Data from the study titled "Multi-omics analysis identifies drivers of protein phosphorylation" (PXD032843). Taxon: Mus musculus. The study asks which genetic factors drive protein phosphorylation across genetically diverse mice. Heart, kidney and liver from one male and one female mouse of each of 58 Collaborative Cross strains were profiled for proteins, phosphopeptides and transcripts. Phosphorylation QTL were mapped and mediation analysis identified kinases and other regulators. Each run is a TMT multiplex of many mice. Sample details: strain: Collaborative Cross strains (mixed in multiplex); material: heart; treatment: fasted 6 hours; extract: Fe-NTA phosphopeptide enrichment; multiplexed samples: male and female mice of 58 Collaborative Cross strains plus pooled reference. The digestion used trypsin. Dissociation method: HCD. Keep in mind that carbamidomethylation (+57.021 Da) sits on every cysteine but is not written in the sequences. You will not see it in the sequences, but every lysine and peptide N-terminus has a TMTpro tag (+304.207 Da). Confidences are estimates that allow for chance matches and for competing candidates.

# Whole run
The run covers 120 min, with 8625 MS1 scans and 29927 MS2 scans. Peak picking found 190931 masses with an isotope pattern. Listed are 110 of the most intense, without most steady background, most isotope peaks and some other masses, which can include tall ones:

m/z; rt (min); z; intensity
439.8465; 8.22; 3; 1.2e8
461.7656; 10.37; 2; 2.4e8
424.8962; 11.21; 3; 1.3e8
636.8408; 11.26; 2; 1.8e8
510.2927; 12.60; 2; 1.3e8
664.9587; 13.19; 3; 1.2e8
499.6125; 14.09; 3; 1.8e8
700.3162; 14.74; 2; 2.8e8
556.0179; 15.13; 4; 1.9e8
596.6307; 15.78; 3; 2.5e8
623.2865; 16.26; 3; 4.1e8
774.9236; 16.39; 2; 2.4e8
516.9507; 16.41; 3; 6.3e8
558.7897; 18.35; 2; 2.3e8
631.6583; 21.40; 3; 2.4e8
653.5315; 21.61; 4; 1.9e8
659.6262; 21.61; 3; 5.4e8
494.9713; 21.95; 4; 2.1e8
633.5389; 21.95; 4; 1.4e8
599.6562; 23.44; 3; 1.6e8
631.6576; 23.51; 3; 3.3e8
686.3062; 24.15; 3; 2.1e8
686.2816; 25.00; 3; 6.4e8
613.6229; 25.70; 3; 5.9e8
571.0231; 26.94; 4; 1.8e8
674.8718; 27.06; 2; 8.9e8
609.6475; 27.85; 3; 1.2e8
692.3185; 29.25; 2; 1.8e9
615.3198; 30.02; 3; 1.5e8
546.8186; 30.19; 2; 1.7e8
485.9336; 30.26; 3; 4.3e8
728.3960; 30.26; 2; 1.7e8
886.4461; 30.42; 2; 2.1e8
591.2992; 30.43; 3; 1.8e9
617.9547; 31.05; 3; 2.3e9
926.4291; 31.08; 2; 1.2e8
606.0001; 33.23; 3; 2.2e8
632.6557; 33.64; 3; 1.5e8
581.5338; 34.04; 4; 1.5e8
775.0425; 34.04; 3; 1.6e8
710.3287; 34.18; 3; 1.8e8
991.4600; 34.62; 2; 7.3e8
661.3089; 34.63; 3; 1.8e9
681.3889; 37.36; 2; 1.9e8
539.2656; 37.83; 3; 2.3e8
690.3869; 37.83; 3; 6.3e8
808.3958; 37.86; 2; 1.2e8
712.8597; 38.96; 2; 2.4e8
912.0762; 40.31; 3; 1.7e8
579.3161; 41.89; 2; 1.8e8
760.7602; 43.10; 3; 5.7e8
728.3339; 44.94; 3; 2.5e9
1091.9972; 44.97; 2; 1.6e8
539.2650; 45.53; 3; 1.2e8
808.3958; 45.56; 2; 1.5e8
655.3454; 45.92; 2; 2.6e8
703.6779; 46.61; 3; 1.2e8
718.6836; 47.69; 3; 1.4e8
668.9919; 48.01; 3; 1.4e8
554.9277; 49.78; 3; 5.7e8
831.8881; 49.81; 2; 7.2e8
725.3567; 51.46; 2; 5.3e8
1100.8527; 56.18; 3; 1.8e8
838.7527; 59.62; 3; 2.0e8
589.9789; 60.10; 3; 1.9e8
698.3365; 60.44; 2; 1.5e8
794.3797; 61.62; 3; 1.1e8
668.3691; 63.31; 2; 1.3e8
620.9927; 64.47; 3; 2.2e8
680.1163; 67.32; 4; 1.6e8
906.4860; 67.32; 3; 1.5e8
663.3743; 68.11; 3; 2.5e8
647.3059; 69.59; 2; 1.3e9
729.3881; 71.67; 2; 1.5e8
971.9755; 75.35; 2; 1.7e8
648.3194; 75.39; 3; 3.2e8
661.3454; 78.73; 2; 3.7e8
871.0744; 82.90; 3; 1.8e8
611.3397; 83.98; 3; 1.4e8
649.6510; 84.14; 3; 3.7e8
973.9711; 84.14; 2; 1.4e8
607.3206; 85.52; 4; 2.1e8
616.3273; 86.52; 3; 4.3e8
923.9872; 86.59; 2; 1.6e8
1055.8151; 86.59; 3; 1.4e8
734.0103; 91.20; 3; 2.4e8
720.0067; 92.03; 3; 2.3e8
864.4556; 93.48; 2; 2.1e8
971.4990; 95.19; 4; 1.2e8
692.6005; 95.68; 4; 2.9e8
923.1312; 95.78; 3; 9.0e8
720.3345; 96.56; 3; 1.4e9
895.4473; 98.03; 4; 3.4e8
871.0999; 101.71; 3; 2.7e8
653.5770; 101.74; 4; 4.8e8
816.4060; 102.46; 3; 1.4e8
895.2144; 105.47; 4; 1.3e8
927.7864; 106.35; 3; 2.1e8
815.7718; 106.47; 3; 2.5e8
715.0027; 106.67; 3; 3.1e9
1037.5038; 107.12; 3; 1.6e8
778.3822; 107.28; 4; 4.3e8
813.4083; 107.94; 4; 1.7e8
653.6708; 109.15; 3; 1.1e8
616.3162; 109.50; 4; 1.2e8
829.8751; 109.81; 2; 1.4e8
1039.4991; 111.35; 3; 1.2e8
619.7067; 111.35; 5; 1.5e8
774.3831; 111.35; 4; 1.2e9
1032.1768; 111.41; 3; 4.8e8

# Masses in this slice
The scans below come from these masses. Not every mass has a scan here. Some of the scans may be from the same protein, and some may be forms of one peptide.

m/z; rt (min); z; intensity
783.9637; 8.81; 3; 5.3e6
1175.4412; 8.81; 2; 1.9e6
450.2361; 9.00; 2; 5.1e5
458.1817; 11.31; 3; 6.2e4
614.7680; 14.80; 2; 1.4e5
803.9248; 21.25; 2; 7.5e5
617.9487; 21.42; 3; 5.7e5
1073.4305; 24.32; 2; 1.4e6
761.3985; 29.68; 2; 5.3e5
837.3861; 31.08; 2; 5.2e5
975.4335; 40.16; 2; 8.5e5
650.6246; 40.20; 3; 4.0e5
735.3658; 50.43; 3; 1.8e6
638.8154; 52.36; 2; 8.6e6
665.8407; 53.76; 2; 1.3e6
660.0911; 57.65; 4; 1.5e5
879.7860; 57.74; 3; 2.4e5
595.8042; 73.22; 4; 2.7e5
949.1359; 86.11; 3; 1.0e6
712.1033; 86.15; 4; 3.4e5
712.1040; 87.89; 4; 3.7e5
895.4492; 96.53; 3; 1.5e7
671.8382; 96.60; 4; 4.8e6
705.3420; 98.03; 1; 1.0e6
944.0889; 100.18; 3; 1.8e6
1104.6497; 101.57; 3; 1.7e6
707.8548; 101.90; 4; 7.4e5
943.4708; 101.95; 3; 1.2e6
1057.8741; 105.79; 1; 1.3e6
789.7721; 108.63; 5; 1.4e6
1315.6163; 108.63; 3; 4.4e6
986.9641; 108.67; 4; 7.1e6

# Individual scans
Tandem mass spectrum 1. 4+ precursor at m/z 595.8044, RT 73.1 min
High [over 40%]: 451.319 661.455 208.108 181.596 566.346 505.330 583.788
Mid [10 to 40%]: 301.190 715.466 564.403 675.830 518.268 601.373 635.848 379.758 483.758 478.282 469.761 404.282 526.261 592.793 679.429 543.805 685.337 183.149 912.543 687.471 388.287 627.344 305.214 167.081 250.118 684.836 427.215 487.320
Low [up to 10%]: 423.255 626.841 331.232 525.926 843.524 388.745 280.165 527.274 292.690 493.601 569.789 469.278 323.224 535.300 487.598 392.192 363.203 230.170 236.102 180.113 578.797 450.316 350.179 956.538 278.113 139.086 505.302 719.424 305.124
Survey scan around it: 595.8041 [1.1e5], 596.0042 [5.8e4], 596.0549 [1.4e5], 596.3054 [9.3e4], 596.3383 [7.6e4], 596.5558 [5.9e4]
Peptide call: RAS[+79.9663]PGLSMPSSS[+79.9663]PPIK
Certainty: 80%
Next best: RAS[+79.9663]PGLSMPSS[+79.9663]SPPIK 10%; RAS[+79.9663]PGLSMPS[+79.9663]SSPPIK 5%
Protein: Krueppel-like factor 3 (Klf3, Q60980)
Assignments, assuming the first:
451.319,y1
661.455,y3
583.788,b8-H2O^2
301.190,b3-H3PO4^2
564.403,y2
675.830,b10-H2O^2
518.268,b7-H2O^2
601.373,b3-H3PO4
635.848,b10-H3PO4^2
379.758,y4^2
483.758,b6^2
478.282,b7-H3PO4^2
592.793,b8^2
543.805,b8-H3PO4^2
685.337,b10^2 M+1
305.214,whole tag
684.836,b10^2
427.215,b5^2
331.232,y3^2
527.274,b7^2
350.179,b3^2

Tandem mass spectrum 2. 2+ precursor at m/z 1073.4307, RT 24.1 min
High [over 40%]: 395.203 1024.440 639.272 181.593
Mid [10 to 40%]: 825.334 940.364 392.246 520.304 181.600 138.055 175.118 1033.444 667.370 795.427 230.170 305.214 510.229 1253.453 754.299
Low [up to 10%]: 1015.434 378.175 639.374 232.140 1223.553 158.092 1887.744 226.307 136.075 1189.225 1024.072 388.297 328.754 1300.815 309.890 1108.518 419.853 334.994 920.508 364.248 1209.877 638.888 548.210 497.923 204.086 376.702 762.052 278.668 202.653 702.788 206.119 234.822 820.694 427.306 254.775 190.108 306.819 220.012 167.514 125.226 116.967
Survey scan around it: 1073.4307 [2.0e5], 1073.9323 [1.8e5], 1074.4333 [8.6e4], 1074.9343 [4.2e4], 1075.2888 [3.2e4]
Peptide call: unidentified

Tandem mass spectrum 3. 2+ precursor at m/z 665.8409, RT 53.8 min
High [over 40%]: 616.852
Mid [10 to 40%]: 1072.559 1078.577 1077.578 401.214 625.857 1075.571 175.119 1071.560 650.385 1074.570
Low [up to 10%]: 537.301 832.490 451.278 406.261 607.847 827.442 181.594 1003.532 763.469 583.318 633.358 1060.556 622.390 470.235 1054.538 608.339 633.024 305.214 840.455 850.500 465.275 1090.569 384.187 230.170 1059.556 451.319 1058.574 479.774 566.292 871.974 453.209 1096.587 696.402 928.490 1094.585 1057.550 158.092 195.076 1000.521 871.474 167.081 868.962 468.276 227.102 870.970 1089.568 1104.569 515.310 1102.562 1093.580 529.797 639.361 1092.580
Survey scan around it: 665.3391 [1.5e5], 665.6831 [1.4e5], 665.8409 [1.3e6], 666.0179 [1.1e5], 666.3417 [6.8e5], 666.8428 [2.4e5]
Peptide call: TMIIS[+79.9663]PER
Certainty: 99%
Next best: none
Protein: Splicing factor 3B subunit 1 (Sf3b1, Q99NB9)
Assignments:
616.852,precursor-H3PO4^2
401.214,y3
175.119,y1
650.385,b3
537.301,b2
832.490,b5-H3PO4
406.261,b1
827.442,y7-H3PO4
763.469,b4
583.318,y5-H3PO4
622.390,a3
470.235,y4-H3PO4
305.214,whole tag
384.187,y3-NH3
696.402,y6-H3PO4
158.092,y1-NH3
227.102,internal PE

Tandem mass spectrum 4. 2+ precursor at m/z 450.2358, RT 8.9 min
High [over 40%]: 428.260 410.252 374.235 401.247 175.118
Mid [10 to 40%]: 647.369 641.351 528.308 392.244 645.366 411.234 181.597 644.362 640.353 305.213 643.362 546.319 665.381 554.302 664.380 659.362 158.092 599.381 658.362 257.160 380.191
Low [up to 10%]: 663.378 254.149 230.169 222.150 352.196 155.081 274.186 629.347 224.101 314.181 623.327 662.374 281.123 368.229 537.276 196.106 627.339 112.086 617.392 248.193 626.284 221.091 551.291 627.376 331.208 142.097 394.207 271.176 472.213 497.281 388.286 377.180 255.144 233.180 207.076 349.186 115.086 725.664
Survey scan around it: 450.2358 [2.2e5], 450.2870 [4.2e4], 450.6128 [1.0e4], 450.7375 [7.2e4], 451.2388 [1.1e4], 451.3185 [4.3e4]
Peptide call: unidentified

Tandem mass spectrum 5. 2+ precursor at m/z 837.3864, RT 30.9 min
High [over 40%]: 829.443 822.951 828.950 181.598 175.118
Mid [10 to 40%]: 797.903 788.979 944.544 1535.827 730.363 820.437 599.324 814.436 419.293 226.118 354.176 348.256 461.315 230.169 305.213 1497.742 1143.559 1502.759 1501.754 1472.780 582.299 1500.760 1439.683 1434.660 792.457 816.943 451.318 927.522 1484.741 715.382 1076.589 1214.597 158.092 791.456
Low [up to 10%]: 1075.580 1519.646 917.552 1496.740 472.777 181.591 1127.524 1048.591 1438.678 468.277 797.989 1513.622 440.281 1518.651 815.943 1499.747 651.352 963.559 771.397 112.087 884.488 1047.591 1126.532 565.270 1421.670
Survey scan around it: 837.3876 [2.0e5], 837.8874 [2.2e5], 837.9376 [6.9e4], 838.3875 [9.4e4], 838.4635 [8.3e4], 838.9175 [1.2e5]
Peptide call: YSQSIY[+79.9663]MQNR
Certainty: 15%
Next best: YSQS[+79.9663]IYMQNR 10%; YS[+79.9663]QSIYMQNR 10%; another sequence or form 65%
Protein: Plakophilin-2 (Pkp2, Q9CQ73), if the peptide is right
Assignments, assuming the first:
175.118,y1
305.213,whole tag
158.092,y1-NH3
468.277,b1
440.281,a1
112.087,imm(R-NH3)
1126.532,b6

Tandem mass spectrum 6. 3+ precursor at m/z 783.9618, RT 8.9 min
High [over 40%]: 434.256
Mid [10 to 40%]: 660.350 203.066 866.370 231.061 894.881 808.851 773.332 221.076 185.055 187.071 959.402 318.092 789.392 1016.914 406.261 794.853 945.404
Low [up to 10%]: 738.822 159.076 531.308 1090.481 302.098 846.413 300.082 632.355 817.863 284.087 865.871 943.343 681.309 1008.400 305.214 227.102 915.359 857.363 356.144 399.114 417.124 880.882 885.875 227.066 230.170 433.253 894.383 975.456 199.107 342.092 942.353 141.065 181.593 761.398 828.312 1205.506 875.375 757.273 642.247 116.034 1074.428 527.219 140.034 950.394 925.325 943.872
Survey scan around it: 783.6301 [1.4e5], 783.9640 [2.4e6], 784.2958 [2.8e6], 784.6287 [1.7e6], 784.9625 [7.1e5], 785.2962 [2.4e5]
Peptide call: EPEEGEDDRDS[+79.9663]ANGEDDS
Certainty: 99%
Next best: none
Protein: Heterogeneous nuclear ribonucleoproteins C1/C2 (Hnrnpc, Q9Z204)
Assignments:
434.256,b1
660.350,b3
203.066,y2-H2O
231.061,internal DD
808.851,b12-H3PO4^2
773.332,b11-H3PO4^2
221.076,y2
187.071,internal EG
318.092,y3-H2O
789.392,b4
406.261,a1
738.822,b10^2
159.076,internal EG-CO
531.308,b2
1090.481,b7
302.098,internal GED
846.413,b5
632.355,a3
284.087,internal GED-H2O
865.871,b13-H3PO4^2
681.309,b9^2
305.214,whole tag
227.102,internal PE
356.144,internal PEE
417.124,internal GEDD
894.383,b14-H3PO4^2
975.456,b6
199.107,internal PE-CO
761.398,a4
1205.506,b8

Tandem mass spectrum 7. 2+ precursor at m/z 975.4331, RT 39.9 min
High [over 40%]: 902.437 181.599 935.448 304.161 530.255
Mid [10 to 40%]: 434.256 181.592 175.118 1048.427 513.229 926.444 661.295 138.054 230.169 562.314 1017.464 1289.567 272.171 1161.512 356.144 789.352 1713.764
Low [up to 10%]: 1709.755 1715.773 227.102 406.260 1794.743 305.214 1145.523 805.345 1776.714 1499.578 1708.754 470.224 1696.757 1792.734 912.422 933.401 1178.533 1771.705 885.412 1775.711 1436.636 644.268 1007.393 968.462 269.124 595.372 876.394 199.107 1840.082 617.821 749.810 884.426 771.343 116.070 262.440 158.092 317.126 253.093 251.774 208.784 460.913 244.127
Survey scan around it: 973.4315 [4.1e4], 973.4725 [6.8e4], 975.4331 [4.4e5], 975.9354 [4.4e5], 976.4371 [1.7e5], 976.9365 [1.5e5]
Peptide call: EQY[+79.9663]QDLQMPEER
Certainty: 99%
Next best: none
Protein: Plakophilin-2 (Pkp2, Q9CQ73)
Assignments:
902.437,y7
304.161,y2
530.255,y4
434.256,b1
175.118,y1
1048.427,b5
513.229,y4-NH3
926.444,precursor-H3PO4^2
661.295,y5
562.314,b2
1017.464,y8
1289.567,b7
1161.512,b6
356.144,internal PEE
789.352,y6
227.102,internal PE
406.260,a1
305.214,whole tag
1145.523,y9
805.345,b3
1499.578,y11-NH3
933.401,b4
885.412,y7-NH3
644.268,y5-NH3
199.107,internal PE-CO
749.810,y11-H2O^2
884.426,y7-H2O
771.343,y6-H2O
158.092,y1-NH3

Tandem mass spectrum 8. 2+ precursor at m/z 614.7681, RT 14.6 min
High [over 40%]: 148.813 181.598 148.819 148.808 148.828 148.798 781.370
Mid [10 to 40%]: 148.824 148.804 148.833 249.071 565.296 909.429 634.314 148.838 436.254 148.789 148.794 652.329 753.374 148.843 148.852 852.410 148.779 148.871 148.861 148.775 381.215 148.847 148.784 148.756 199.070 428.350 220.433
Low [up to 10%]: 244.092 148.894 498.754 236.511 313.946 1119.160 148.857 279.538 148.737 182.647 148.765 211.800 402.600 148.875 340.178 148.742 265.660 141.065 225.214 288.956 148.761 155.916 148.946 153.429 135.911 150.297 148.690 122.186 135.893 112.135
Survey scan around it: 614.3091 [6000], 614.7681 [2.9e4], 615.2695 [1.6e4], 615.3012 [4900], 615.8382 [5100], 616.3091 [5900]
Peptide call: MESEAGADD
Certainty: 99%
Next best: none
Protein: Heterogeneous nuclear ribonucleoproteins C1/C2 (Hnrnpc, Q9Z204)
Assignments:
781.370,b4
249.071,y2
565.296,b2
909.429,b6
634.314,b3-H2O
436.254,b1
652.329,b3
753.374,a4
852.410,b5

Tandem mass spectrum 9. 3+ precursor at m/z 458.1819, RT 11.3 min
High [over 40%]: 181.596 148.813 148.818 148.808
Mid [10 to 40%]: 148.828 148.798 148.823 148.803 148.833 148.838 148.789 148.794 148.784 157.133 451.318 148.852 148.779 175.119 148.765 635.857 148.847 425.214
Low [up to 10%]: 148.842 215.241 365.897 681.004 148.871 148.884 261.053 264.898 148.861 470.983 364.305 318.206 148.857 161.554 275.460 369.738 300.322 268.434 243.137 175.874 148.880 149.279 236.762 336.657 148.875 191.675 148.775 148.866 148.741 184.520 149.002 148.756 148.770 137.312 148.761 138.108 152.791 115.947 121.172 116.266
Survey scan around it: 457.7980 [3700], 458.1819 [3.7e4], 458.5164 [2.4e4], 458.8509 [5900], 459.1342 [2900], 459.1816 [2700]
Peptide call: not identified

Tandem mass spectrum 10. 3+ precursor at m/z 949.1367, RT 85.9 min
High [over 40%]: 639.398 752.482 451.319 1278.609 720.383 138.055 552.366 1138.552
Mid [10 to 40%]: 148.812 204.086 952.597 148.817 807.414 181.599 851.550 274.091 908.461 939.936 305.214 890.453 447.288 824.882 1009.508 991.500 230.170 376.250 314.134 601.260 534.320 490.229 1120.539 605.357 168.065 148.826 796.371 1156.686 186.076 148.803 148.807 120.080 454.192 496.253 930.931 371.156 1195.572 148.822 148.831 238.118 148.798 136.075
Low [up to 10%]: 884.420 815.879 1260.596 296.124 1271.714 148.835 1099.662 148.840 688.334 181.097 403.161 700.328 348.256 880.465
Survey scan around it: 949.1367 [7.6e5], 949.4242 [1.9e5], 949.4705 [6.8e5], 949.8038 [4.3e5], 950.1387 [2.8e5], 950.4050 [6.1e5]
Peptide call: AASADSTTEGT[+79.9663]PTDGFTVLSTK
Certainty: 95%
Next best: none
Protein: Core histone macro-H2A.1 (Macroh2a1, Q9QZQ8)
Assignments:
639.398,y3
752.482,y4
451.319,y1
1278.609,b11-H3PO4
720.383,b5
552.366,y2
1138.552,b9
952.597,y6
807.414,b6
851.550,y5
908.461,b7
305.214,whole tag
890.453,b7-H2O
447.288,b2
1009.508,b8
991.500,b8-H2O
376.250,b1
314.134,internal PTD
534.320,b3
1120.539,b9-H2O
605.357,b4
1156.686,y8
120.080,imm(F)
371.156,internal PTDG
1195.572,b10
296.124,internal PTD-H2O
1271.714,y9
1099.662,y7
348.256,a1
880.465,a7

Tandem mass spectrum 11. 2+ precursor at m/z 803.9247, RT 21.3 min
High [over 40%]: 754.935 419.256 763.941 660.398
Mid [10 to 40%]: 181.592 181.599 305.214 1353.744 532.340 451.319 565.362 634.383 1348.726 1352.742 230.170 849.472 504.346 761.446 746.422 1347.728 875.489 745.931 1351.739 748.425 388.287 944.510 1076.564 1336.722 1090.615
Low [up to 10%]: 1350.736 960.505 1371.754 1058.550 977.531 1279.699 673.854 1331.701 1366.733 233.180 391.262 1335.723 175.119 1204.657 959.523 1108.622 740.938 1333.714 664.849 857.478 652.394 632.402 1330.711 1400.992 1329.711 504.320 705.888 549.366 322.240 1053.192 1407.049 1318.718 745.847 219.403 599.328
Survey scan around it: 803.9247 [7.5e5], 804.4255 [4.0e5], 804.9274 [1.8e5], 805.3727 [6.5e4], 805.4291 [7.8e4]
Peptide call: NIQTNS[+79.9663]NK
Certainty: 99%
Next best: none
Protein: Plakophilin-2 (Pkp2, Q9CQ73)
Assignments:
754.935,precursor-H3PO4^2
419.256,b1
660.398,b3
305.214,whole tag
532.340,b2
451.319,y1
565.362,y2
634.383,y3-H3PO4
849.472,y5-H3PO4
504.346,a2
761.446,b4
875.489,b5
748.425,y4-H3PO4
944.510,b6-H3PO4
1090.615,y7-H3PO4
1058.550,b7-H3PO4
977.531,y6-H3PO4
391.262,a1
857.478,b5-H2O
632.402,a3

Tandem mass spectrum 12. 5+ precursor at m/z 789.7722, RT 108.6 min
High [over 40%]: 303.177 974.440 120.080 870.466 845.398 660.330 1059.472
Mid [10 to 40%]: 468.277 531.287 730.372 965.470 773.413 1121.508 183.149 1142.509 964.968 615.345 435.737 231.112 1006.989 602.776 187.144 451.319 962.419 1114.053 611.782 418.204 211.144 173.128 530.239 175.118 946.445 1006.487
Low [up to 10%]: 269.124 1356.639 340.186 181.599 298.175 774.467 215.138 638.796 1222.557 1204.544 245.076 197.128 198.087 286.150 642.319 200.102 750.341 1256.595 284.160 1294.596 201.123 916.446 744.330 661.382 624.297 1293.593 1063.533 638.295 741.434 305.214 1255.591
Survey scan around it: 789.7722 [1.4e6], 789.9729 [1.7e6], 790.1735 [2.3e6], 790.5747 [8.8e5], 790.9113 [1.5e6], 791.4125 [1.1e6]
Peptide call: YFDDEFTAQSITIT[+79.9663]PPDRYDSLDPLELDQR
Certainty: 90%
Next best: YFDDEFTAQS[+79.9663]ITITPPDRYDSLDPLELDQR 5%
Protein: RAC-beta serine/threonine-protein kinase (Akt2, Q60823)
Assignments, assuming the first:
303.177,y2
974.440,b5
120.080,imm(F)
870.466,y7
845.398,b4
660.330,y5
468.277,b1
531.287,y4
730.372,b3
965.470,y16^2 M+1
773.413,y6
1121.508,b6
183.149,internal PL-CO
964.968,y16^2
615.345,b2
435.737,y7^2
1006.989,y17-H3PO4^2 M+1
187.144,internal IT-CO
418.204,y3
211.144,internal PL
173.128,internal SI-CO
175.118,y1
946.445,a5
1006.487,y17-H3PO4^2
340.186,internal PLE
215.138,internal IT
1222.557,b7
1204.544,b7-H2O
245.076,internal DE
197.128,internal IT-H2O
286.150,y2-NH3
642.319,y5-H2O
200.102,internal AQ
1294.596,b8 M+1
201.123,internal SI
916.446,y15^2
744.330,internal PPDRYD
1293.593,b8
305.214,whole tag

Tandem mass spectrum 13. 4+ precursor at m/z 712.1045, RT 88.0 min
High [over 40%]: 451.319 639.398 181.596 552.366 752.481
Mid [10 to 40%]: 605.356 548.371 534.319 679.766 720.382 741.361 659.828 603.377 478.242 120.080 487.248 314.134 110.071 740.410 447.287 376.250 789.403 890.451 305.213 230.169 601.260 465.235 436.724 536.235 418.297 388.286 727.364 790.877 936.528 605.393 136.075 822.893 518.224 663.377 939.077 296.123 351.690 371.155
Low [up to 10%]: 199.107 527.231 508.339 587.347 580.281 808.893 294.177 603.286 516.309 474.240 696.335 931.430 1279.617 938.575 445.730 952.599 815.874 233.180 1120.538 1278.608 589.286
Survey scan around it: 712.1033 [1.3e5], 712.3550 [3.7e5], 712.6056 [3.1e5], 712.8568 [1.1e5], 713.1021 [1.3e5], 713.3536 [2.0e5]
The same neutral mass as scan 10, in a different charge state, but 2 min later. A modification may sit on another residue here, which would move the fragments between the two sites. Shared peaks include that scan's b3, b4, b5, y1, y2, y3, y4 and y6.
Peptide call: AASADS[+79.9663]TTEGTPTDGFTVLSTK
Certainty: 85%
Next best: AASADST[+79.9663]TEGTPTDGFTVLSTK 10%
Protein: Core histone macro-H2A.1 (Macroh2a1, Q9QZQ8)
Assignments, assuming the first:
451.319,y1
639.398,y3
552.366,y2
752.481,y4
605.356,b4
534.319,b3
720.382,b5
120.080,imm(F)
314.134,internal PTD
447.287,b2
376.250,b1
789.403,b6-H3PO4
890.451,b7-H3PO4
305.213,whole tag
518.224,internal PTDGF
296.123,internal PTD-H2O
371.155,internal PTDG
199.107,internal TP
587.347,b4-H2O
516.309,b3-H2O
1279.617,b11-H3PO4 M+1
952.599,y6
1120.538,b9-H3PO4
1278.608,b11-H3PO4

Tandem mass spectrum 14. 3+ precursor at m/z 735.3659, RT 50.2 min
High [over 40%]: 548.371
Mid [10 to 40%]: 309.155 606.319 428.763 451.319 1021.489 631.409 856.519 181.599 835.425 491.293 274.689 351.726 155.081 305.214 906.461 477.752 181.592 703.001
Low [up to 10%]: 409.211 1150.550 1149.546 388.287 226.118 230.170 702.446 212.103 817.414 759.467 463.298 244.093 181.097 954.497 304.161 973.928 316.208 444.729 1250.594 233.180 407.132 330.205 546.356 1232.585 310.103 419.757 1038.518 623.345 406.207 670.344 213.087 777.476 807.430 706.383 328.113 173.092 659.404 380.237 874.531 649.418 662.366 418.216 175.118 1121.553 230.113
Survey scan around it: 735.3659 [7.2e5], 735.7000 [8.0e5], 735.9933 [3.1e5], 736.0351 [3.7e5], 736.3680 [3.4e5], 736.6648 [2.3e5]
Peptide call: WDQTADQTPGAT[+79.9663]PK
Certainty: 99%
Next best: none
Protein: Splicing factor 3B subunit 1 (Sf3b1, Q99NB9)
Assignments:
548.371,y2
606.319,b2
428.763,y6-H3PO4^2
451.319,y1
1021.489,b6
631.409,y3-H3PO4
856.519,y6-H3PO4
835.425,b4
491.293,b1
274.689,y2^2
351.726,y4-H3PO4^2
155.081,internal PG
305.214,whole tag
906.461,b5
477.752,y6^2
1150.550,b7 M+1
1149.546,b7
226.118,internal PGA
702.446,y4-H3PO4
212.103,internal QT-H2O
817.414,b4-H2O
759.467,y5-H3PO4
463.298,a1
244.093,internal DQ
954.497,y6
316.208,y3-H3PO4^2
1250.594,b8
407.132,internal PGAT[+79.9663]
1232.585,b8-H2O
1038.518,y7-NH3
807.430,a4
706.383,a3
173.092,internal TA
380.237,y5-H3PO4^2
1121.553,a7
230.113,internal QT

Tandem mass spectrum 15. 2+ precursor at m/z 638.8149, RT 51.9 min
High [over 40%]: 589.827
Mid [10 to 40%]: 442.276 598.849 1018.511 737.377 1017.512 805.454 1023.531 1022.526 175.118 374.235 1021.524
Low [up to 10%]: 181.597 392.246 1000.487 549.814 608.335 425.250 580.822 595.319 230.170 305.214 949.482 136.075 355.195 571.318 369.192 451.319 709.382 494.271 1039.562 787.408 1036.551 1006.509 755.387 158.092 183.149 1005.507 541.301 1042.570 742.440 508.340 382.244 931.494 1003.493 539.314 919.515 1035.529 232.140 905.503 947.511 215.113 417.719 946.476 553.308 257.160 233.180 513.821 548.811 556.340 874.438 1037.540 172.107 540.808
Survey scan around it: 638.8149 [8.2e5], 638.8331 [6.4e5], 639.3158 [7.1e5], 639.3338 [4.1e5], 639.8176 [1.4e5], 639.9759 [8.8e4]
Peptide call: SFS[+79.9663]EPLGR
Certainty: 99%
Next best: none
Protein: Myeloid leukemia factor 1 (Mlf1, Q9QWV4)
Assignments:
589.827,precursor-H3PO4^2
442.276,y4
737.377,b4-H3PO4
175.118,y1
392.246,b1
608.335,b3-H3PO4
425.250,y4-NH3
305.214,whole tag
571.318,y5
787.408,y7-H3PO4
158.092,y1-NH3
539.314,b2
232.140,y2
947.511,b6-H3PO4
215.113,y2-NH3
553.308,y5-H2O

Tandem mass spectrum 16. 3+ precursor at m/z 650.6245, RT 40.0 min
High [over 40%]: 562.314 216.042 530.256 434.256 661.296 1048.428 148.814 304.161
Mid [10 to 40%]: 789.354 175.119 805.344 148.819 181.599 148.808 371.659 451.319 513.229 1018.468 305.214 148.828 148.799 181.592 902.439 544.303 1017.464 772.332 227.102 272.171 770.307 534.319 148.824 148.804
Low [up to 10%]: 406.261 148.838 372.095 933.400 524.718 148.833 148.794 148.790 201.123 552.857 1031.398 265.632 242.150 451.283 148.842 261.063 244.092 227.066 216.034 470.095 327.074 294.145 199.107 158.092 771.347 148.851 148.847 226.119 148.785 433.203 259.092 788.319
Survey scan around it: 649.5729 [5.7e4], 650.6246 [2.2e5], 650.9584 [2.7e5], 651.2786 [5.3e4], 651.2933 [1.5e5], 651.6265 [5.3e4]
The same neutral mass as scan 7, in a different charge state and at about the same time. The peaks in common include scan 7's b5, y1, y2, y4, y5, y6, y7 and y8.
Peptide call: EQY[+79.9663]QDLQMPEER
Certainty: 99%
Next best: none
Protein: Plakophilin-2 (Pkp2, Q9CQ73)
Assignments:
562.314,b2
216.042,imm(Y(ph))
530.256,y4
434.256,b1
661.296,y5
1048.428,b5
304.161,y2
789.354,y6
175.119,y1
805.344,b3
513.229,y4-NH3
305.214,whole tag
902.439,y7
544.303,b2-H2O
1017.464,y8
772.332,y6-NH3
227.102,internal PE
534.319,a2
406.261,a1
372.095,internal QY[+79.9663]
933.400,b4
1031.398,b5-NH3
265.632,y4^2
242.150,internal LQ
244.092,internal QD
199.107,internal PE-CO
158.092,y1-NH3
771.347,y6-H2O
433.203,y3
259.092,internal EE
788.319,b3-NH3

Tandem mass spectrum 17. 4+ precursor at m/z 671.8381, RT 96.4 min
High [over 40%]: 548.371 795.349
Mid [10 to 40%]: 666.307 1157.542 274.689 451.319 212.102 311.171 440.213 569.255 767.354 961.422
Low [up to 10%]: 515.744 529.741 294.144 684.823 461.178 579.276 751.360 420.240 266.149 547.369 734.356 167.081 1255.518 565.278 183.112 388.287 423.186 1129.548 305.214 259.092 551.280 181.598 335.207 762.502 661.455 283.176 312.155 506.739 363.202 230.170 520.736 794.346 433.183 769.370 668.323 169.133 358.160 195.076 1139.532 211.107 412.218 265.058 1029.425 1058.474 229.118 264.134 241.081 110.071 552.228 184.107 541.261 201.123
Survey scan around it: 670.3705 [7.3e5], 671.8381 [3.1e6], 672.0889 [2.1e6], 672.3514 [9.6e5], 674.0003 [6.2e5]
Peptide call: DMDEPS[+79.9663]PVPNVEEVTLPK
Certainty: 99%
Next best: none
Protein: SWI/SNF complex subunit SMARCC2 (Smarcc2, Q6PDG5)
Assignments:
548.371,y2
795.349,b4
666.307,b3
1157.542,b8-H3PO4
274.689,y2^2
451.319,y1
212.102,internal PN
311.171,internal VPN
440.213,internal PNVE
569.255,internal PNVEE
767.354,a4
961.422,b6-H3PO4
461.178,internal PS[+79.9663]PV
420.240,b1
1255.518,b8
183.112,internal VT-H2O
305.214,whole tag
259.092,internal EE
551.280,b2
762.502,y4
661.455,y3
668.323,internal PNVEEV
358.160,internal VEE
211.107,internal VE-H2O
265.058,internal PS[+79.9663]
1058.474,b7-H3PO4
229.118,internal VE
241.081,internal EE-H2O
184.107,internal PN-CO
201.123,internal VT

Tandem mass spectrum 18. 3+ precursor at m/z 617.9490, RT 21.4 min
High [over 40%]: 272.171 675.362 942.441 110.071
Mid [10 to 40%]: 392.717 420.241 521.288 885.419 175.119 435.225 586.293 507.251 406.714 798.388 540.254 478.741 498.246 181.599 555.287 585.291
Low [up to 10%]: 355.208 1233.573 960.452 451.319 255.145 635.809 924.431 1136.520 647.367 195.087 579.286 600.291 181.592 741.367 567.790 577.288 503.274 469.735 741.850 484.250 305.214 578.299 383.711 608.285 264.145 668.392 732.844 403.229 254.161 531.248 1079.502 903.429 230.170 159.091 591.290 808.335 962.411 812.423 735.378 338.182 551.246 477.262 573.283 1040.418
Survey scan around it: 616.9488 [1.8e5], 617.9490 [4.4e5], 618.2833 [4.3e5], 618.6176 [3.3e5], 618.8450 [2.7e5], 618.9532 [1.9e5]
Peptide call: DTPGHGSGWAET[+79.9663]PR
Certainty: 99%
Next best: none
Protein: Splicing factor 3B subunit 1 (Sf3b1, Q99NB9)
Assignments:
272.171,y2
675.362,b4
942.441,y9-H3PO4
110.071,imm(H)
420.241,b1
521.288,b2
885.419,y8-H3PO4
175.119,y1
435.225,b6^2
507.251,b8^2
406.714,b5^2
798.388,y7-H3PO4
540.254,y10-H3PO4^2
478.741,b7^2
498.246,b8-H2O^2
555.287,y5-H3PO4
585.291,precursor-H3PO4^3
355.208,y3-H3PO4
1233.573,y12-H3PO4
255.145,y2-NH3
635.809,b10^2
1136.520,y11-H3PO4
647.367,a4
195.087,internal GH
600.291,b9^2
741.367,y6-H3PO4
503.274,b2-H2O
469.735,b7-H2O^2
741.850,b12-H3PO4^2
484.250,y4-H3PO4
305.214,whole tag
254.161,y2-H2O
1079.502,y10-H3PO4
159.091,imm(W)
591.290,b9-H2O^2
812.423,b5
1040.418,y9

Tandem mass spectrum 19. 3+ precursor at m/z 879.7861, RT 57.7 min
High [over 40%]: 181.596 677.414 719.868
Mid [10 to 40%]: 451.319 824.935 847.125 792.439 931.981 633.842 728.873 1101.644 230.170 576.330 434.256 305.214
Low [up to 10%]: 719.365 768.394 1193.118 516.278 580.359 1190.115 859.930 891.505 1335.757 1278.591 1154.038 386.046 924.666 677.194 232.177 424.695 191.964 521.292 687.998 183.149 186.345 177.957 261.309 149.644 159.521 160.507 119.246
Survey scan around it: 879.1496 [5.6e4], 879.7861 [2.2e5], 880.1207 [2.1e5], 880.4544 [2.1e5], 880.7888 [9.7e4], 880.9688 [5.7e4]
Peptide call: ESEKS[+79.9663]DGDPIVDPEK
Certainty: 95%
Next best: none
Protein: SWI/SNF complex subunit SMARCC2 (Smarcc2, Q6PDG5)
Assignments:
677.414,y3
719.868,b8-H3PO4^2
451.319,y1
824.935,b10-H3PO4^2
847.125,precursor-H3PO4^3
792.439,y4
931.981,b12-H3PO4^2
633.842,b6-H3PO4^2
1101.644,y7
576.330,b5-H3PO4^2
434.256,b1
305.214,whole tag
768.394,b9-H3PO4^2
580.359,y2
891.505,y5
521.292,b2

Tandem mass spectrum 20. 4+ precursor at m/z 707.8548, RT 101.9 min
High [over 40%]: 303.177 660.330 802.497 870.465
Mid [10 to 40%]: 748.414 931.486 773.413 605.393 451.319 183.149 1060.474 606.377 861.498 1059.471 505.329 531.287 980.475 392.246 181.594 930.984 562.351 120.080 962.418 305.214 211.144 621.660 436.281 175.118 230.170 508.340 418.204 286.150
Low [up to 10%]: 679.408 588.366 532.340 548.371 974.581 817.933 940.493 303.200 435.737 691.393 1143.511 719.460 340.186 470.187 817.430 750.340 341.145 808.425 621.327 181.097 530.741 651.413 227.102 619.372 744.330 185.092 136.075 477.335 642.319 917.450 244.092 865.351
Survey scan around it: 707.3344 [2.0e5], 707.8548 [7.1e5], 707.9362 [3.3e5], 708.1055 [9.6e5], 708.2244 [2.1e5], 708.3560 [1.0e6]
Against scan 12, this peptide measures about 1116.43 Da lighter. The peaks in common include scan 12's y1, y2, y3, y4, y5, y6, y7 and y7^2.
Peptide call: SITIT[+79.9663]PPDRYDSLDPLELDQR
Certainty: 95%
Next best: SITITPPDRYDS[+79.9663]LDPLELDQR 5%
Protein: RAC-beta serine/threonine-protein kinase (Akt2, Q60823)
Assignments, assuming the first:
303.177,y2
660.330,y5
802.497,b5-H3PO4
870.465,y7
773.413,y6
183.149,internal PL-CO
606.377,b3
505.329,b2
531.287,y4
392.246,b1
930.984,b14-H3PO4^2
305.214,whole tag
211.144,internal PL
175.118,y1
418.204,y3
286.150,y2-NH3
588.366,b3-H2O
435.737,y7^2
719.460,b4
340.186,internal PLE
744.330,internal PPDRYD
136.075,imm(Y)
477.335,a2
642.319,y5-H2O
244.092,internal DQ

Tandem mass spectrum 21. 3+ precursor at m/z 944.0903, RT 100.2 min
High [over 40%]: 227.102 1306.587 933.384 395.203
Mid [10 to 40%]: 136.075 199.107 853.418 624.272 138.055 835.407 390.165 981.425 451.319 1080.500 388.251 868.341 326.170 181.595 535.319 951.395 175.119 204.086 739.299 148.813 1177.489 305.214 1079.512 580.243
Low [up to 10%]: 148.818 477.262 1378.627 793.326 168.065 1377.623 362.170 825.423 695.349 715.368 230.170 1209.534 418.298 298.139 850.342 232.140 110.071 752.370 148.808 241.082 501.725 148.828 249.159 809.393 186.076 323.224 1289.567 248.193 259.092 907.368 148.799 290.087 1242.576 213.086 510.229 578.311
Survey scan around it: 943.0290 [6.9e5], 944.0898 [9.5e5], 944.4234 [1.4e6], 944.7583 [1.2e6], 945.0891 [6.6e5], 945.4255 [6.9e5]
Peptide call: T[+79.9663]FCGTPEYLAPEVLEDNDYGR
Certainty: 99%
Next best: none
Protein: RAC-beta serine/threonine-protein kinase (Akt2, Q60823) (or a close relative)
Assignments:
227.102,internal PE
1306.587,y11
933.384,b5-H2O
395.203,y3
136.075,imm(Y)
199.107,internal TP
853.418,b5-H3PO4
624.272,y5
390.165,internal PEY
981.425,y8
1080.500,y9
868.341,y7
326.170,internal PEV
535.319,b2-H3PO4
951.395,b5
175.119,y1
739.299,y6
1177.489,b7
305.214,whole tag
1079.512,b7-H3PO4
1378.627,y12 M+1
793.326,b3
1377.623,y12
695.349,b3-H3PO4
1209.534,y10
298.139,internal APE
850.342,b4
232.140,y2
752.370,b4-H3PO4
1289.567,y11-NH3
1242.576,b8-H3PO4
510.229,y4

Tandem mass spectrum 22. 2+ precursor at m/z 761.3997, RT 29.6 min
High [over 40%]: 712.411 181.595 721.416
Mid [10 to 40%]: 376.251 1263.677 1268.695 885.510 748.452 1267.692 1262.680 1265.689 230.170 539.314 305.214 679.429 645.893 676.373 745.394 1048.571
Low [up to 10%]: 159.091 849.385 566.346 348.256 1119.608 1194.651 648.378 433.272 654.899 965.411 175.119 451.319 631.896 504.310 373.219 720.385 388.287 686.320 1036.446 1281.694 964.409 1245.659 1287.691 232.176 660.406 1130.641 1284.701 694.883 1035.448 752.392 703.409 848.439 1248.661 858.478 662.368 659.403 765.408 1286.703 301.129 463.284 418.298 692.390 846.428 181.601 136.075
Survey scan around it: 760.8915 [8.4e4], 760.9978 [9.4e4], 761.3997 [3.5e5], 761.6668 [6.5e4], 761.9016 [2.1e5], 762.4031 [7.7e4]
Peptide call: AYHS[+79.9663]LKD
Certainty: 99%
Next best: none
Protein: Plakophilin-2 (Pkp2, Q9CQ73)
Assignments:
712.411,precursor-H3PO4^2
376.251,b1
885.510,y5-H3PO4
748.452,y4-H3PO4
539.314,b2
305.214,whole tag
679.429,y3
645.893,b6-H3PO4^2
676.373,b3
745.394,b4-H3PO4
1048.571,y6-H3PO4
566.346,y2
348.256,a1
648.378,a3
694.883,b6^2
752.392,precursor-H2O^2
858.478,b5-H3PO4
301.129,internal YH
846.428,y4
136.075,imm(Y)

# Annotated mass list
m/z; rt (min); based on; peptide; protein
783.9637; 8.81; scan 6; EPEEGEDDRDS[+79.9663]ANGEDDS; Hnrnpc
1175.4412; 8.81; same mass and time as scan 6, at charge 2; EPEEGEDDRDS[+79.9663]ANGEDDS; Hnrnpc
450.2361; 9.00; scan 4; unassigned; -
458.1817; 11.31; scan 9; unassigned; -
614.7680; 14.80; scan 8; MESEAGADD; Hnrnpc
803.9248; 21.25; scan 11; NIQTNS[+79.9663]NK; Pkp2
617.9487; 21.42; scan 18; DTPGHGSGWAET[+79.9663]PR; Sf3b1
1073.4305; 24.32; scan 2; unassigned; -
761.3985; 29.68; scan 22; AYHS[+79.9663]LKD; Pkp2
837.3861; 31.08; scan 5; YSQSIY[+79.9663]MQNR (only a guess); Pkp2, if the peptide is right
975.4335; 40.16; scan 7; EQY[+79.9663]QDLQMPEER; Pkp2
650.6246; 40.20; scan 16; EQY[+79.9663]QDLQMPEER; Pkp2
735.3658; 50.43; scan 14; WDQTADQTPGAT[+79.9663]PK; Sf3b1
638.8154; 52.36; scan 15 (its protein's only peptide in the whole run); SFS[+79.9663]EPLGR; Mlf1 (rests on one peptide)
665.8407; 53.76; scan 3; TMIIS[+79.9663]PER; Sf3b1
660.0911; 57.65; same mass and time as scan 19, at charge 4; ESEKS[+79.9663]DGDPIVDPEK; Smarcc2
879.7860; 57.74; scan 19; ESEKS[+79.9663]DGDPIVDPEK; Smarcc2
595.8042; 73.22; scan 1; RAS[+79.9663]PGLSMPSSS[+79.9663]PPIK (site uncertain); Klf3
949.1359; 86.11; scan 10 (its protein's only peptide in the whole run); AASADSTTEGT[+79.9663]PTDGFTVLSTK; Macroh2a1 (rests on one peptide)
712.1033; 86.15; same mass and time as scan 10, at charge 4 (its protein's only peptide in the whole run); AASADSTTEGT[+79.9663]PTDGFTVLSTK; Macroh2a1 (rests on one peptide)
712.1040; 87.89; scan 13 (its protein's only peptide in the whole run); AASADS[+79.9663]TTEGTPTDGFTVLSTK (site uncertain); Macroh2a1 (rests on one peptide)
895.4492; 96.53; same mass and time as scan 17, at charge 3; DMDEPS[+79.9663]PVPNVEEVTLPK; Smarcc2
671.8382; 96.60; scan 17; DMDEPS[+79.9663]PVPNVEEVTLPK; Smarcc2
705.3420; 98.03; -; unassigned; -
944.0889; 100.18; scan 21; T[+79.9663]FCGTPEYLAPEVLEDNDYGR; Akt2 (or a close relative)
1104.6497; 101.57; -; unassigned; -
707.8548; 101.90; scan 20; SITIT[+79.9663]PPDRYDSLDPLELDQR (site uncertain); Akt2
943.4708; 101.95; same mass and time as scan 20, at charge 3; SITIT[+79.9663]PPDRYDSLDPLELDQR (site uncertain); Akt2
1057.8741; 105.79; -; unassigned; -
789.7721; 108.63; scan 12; YFDDEFTAQSITIT[+79.9663]PPDRYDSLDPLELDQR (site uncertain); Akt2
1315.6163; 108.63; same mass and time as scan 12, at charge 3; YFDDEFTAQSITIT[+79.9663]PPDRYDSLDPLELDQR (site uncertain); Akt2
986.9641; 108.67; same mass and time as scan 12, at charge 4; YFDDEFTAQSITIT[+79.9663]PPDRYDSLDPLELDQR (site uncertain); Akt2

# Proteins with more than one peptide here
- Scans 3, 14 and 18: 3 peptides of Splicing factor 3B subunit 1 (Sf3b1, Q99NB9). These scans cover residues 125-132, 200-213 and 302-315 of its 1304 residues.
- Scans 6 and 8: 2 peptides of Heterogeneous nuclear ribonucleoproteins C1/C2 (Hnrnpc, Q9Z204). These scans cover residues 259-267 and 296-313 of its 313 residues.
- Scans 7, 11, 16 and 22: 3 peptides of Plakophilin-2 (Pkp2, Q9CQ73). These scans cover residues 550-557, 571-582 and 789-795 of its 795 residues. Scan 5 may belong here too.
- Scans 12, 20 and 21: 3 peptides of RAC-beta serine/threonine-protein kinase (Akt2, Q60823). These scans cover residues 309-329 and 438-467 of its 481 residues. 1 of the peptides could also come from a close relative.
- Scans 17 and 19: 2 peptides of SWI/SNF complex subunit SMARCC2 (Smarcc2, Q6PDG5). These scans cover residues 342-359 and 809-823 of its 1213 residues.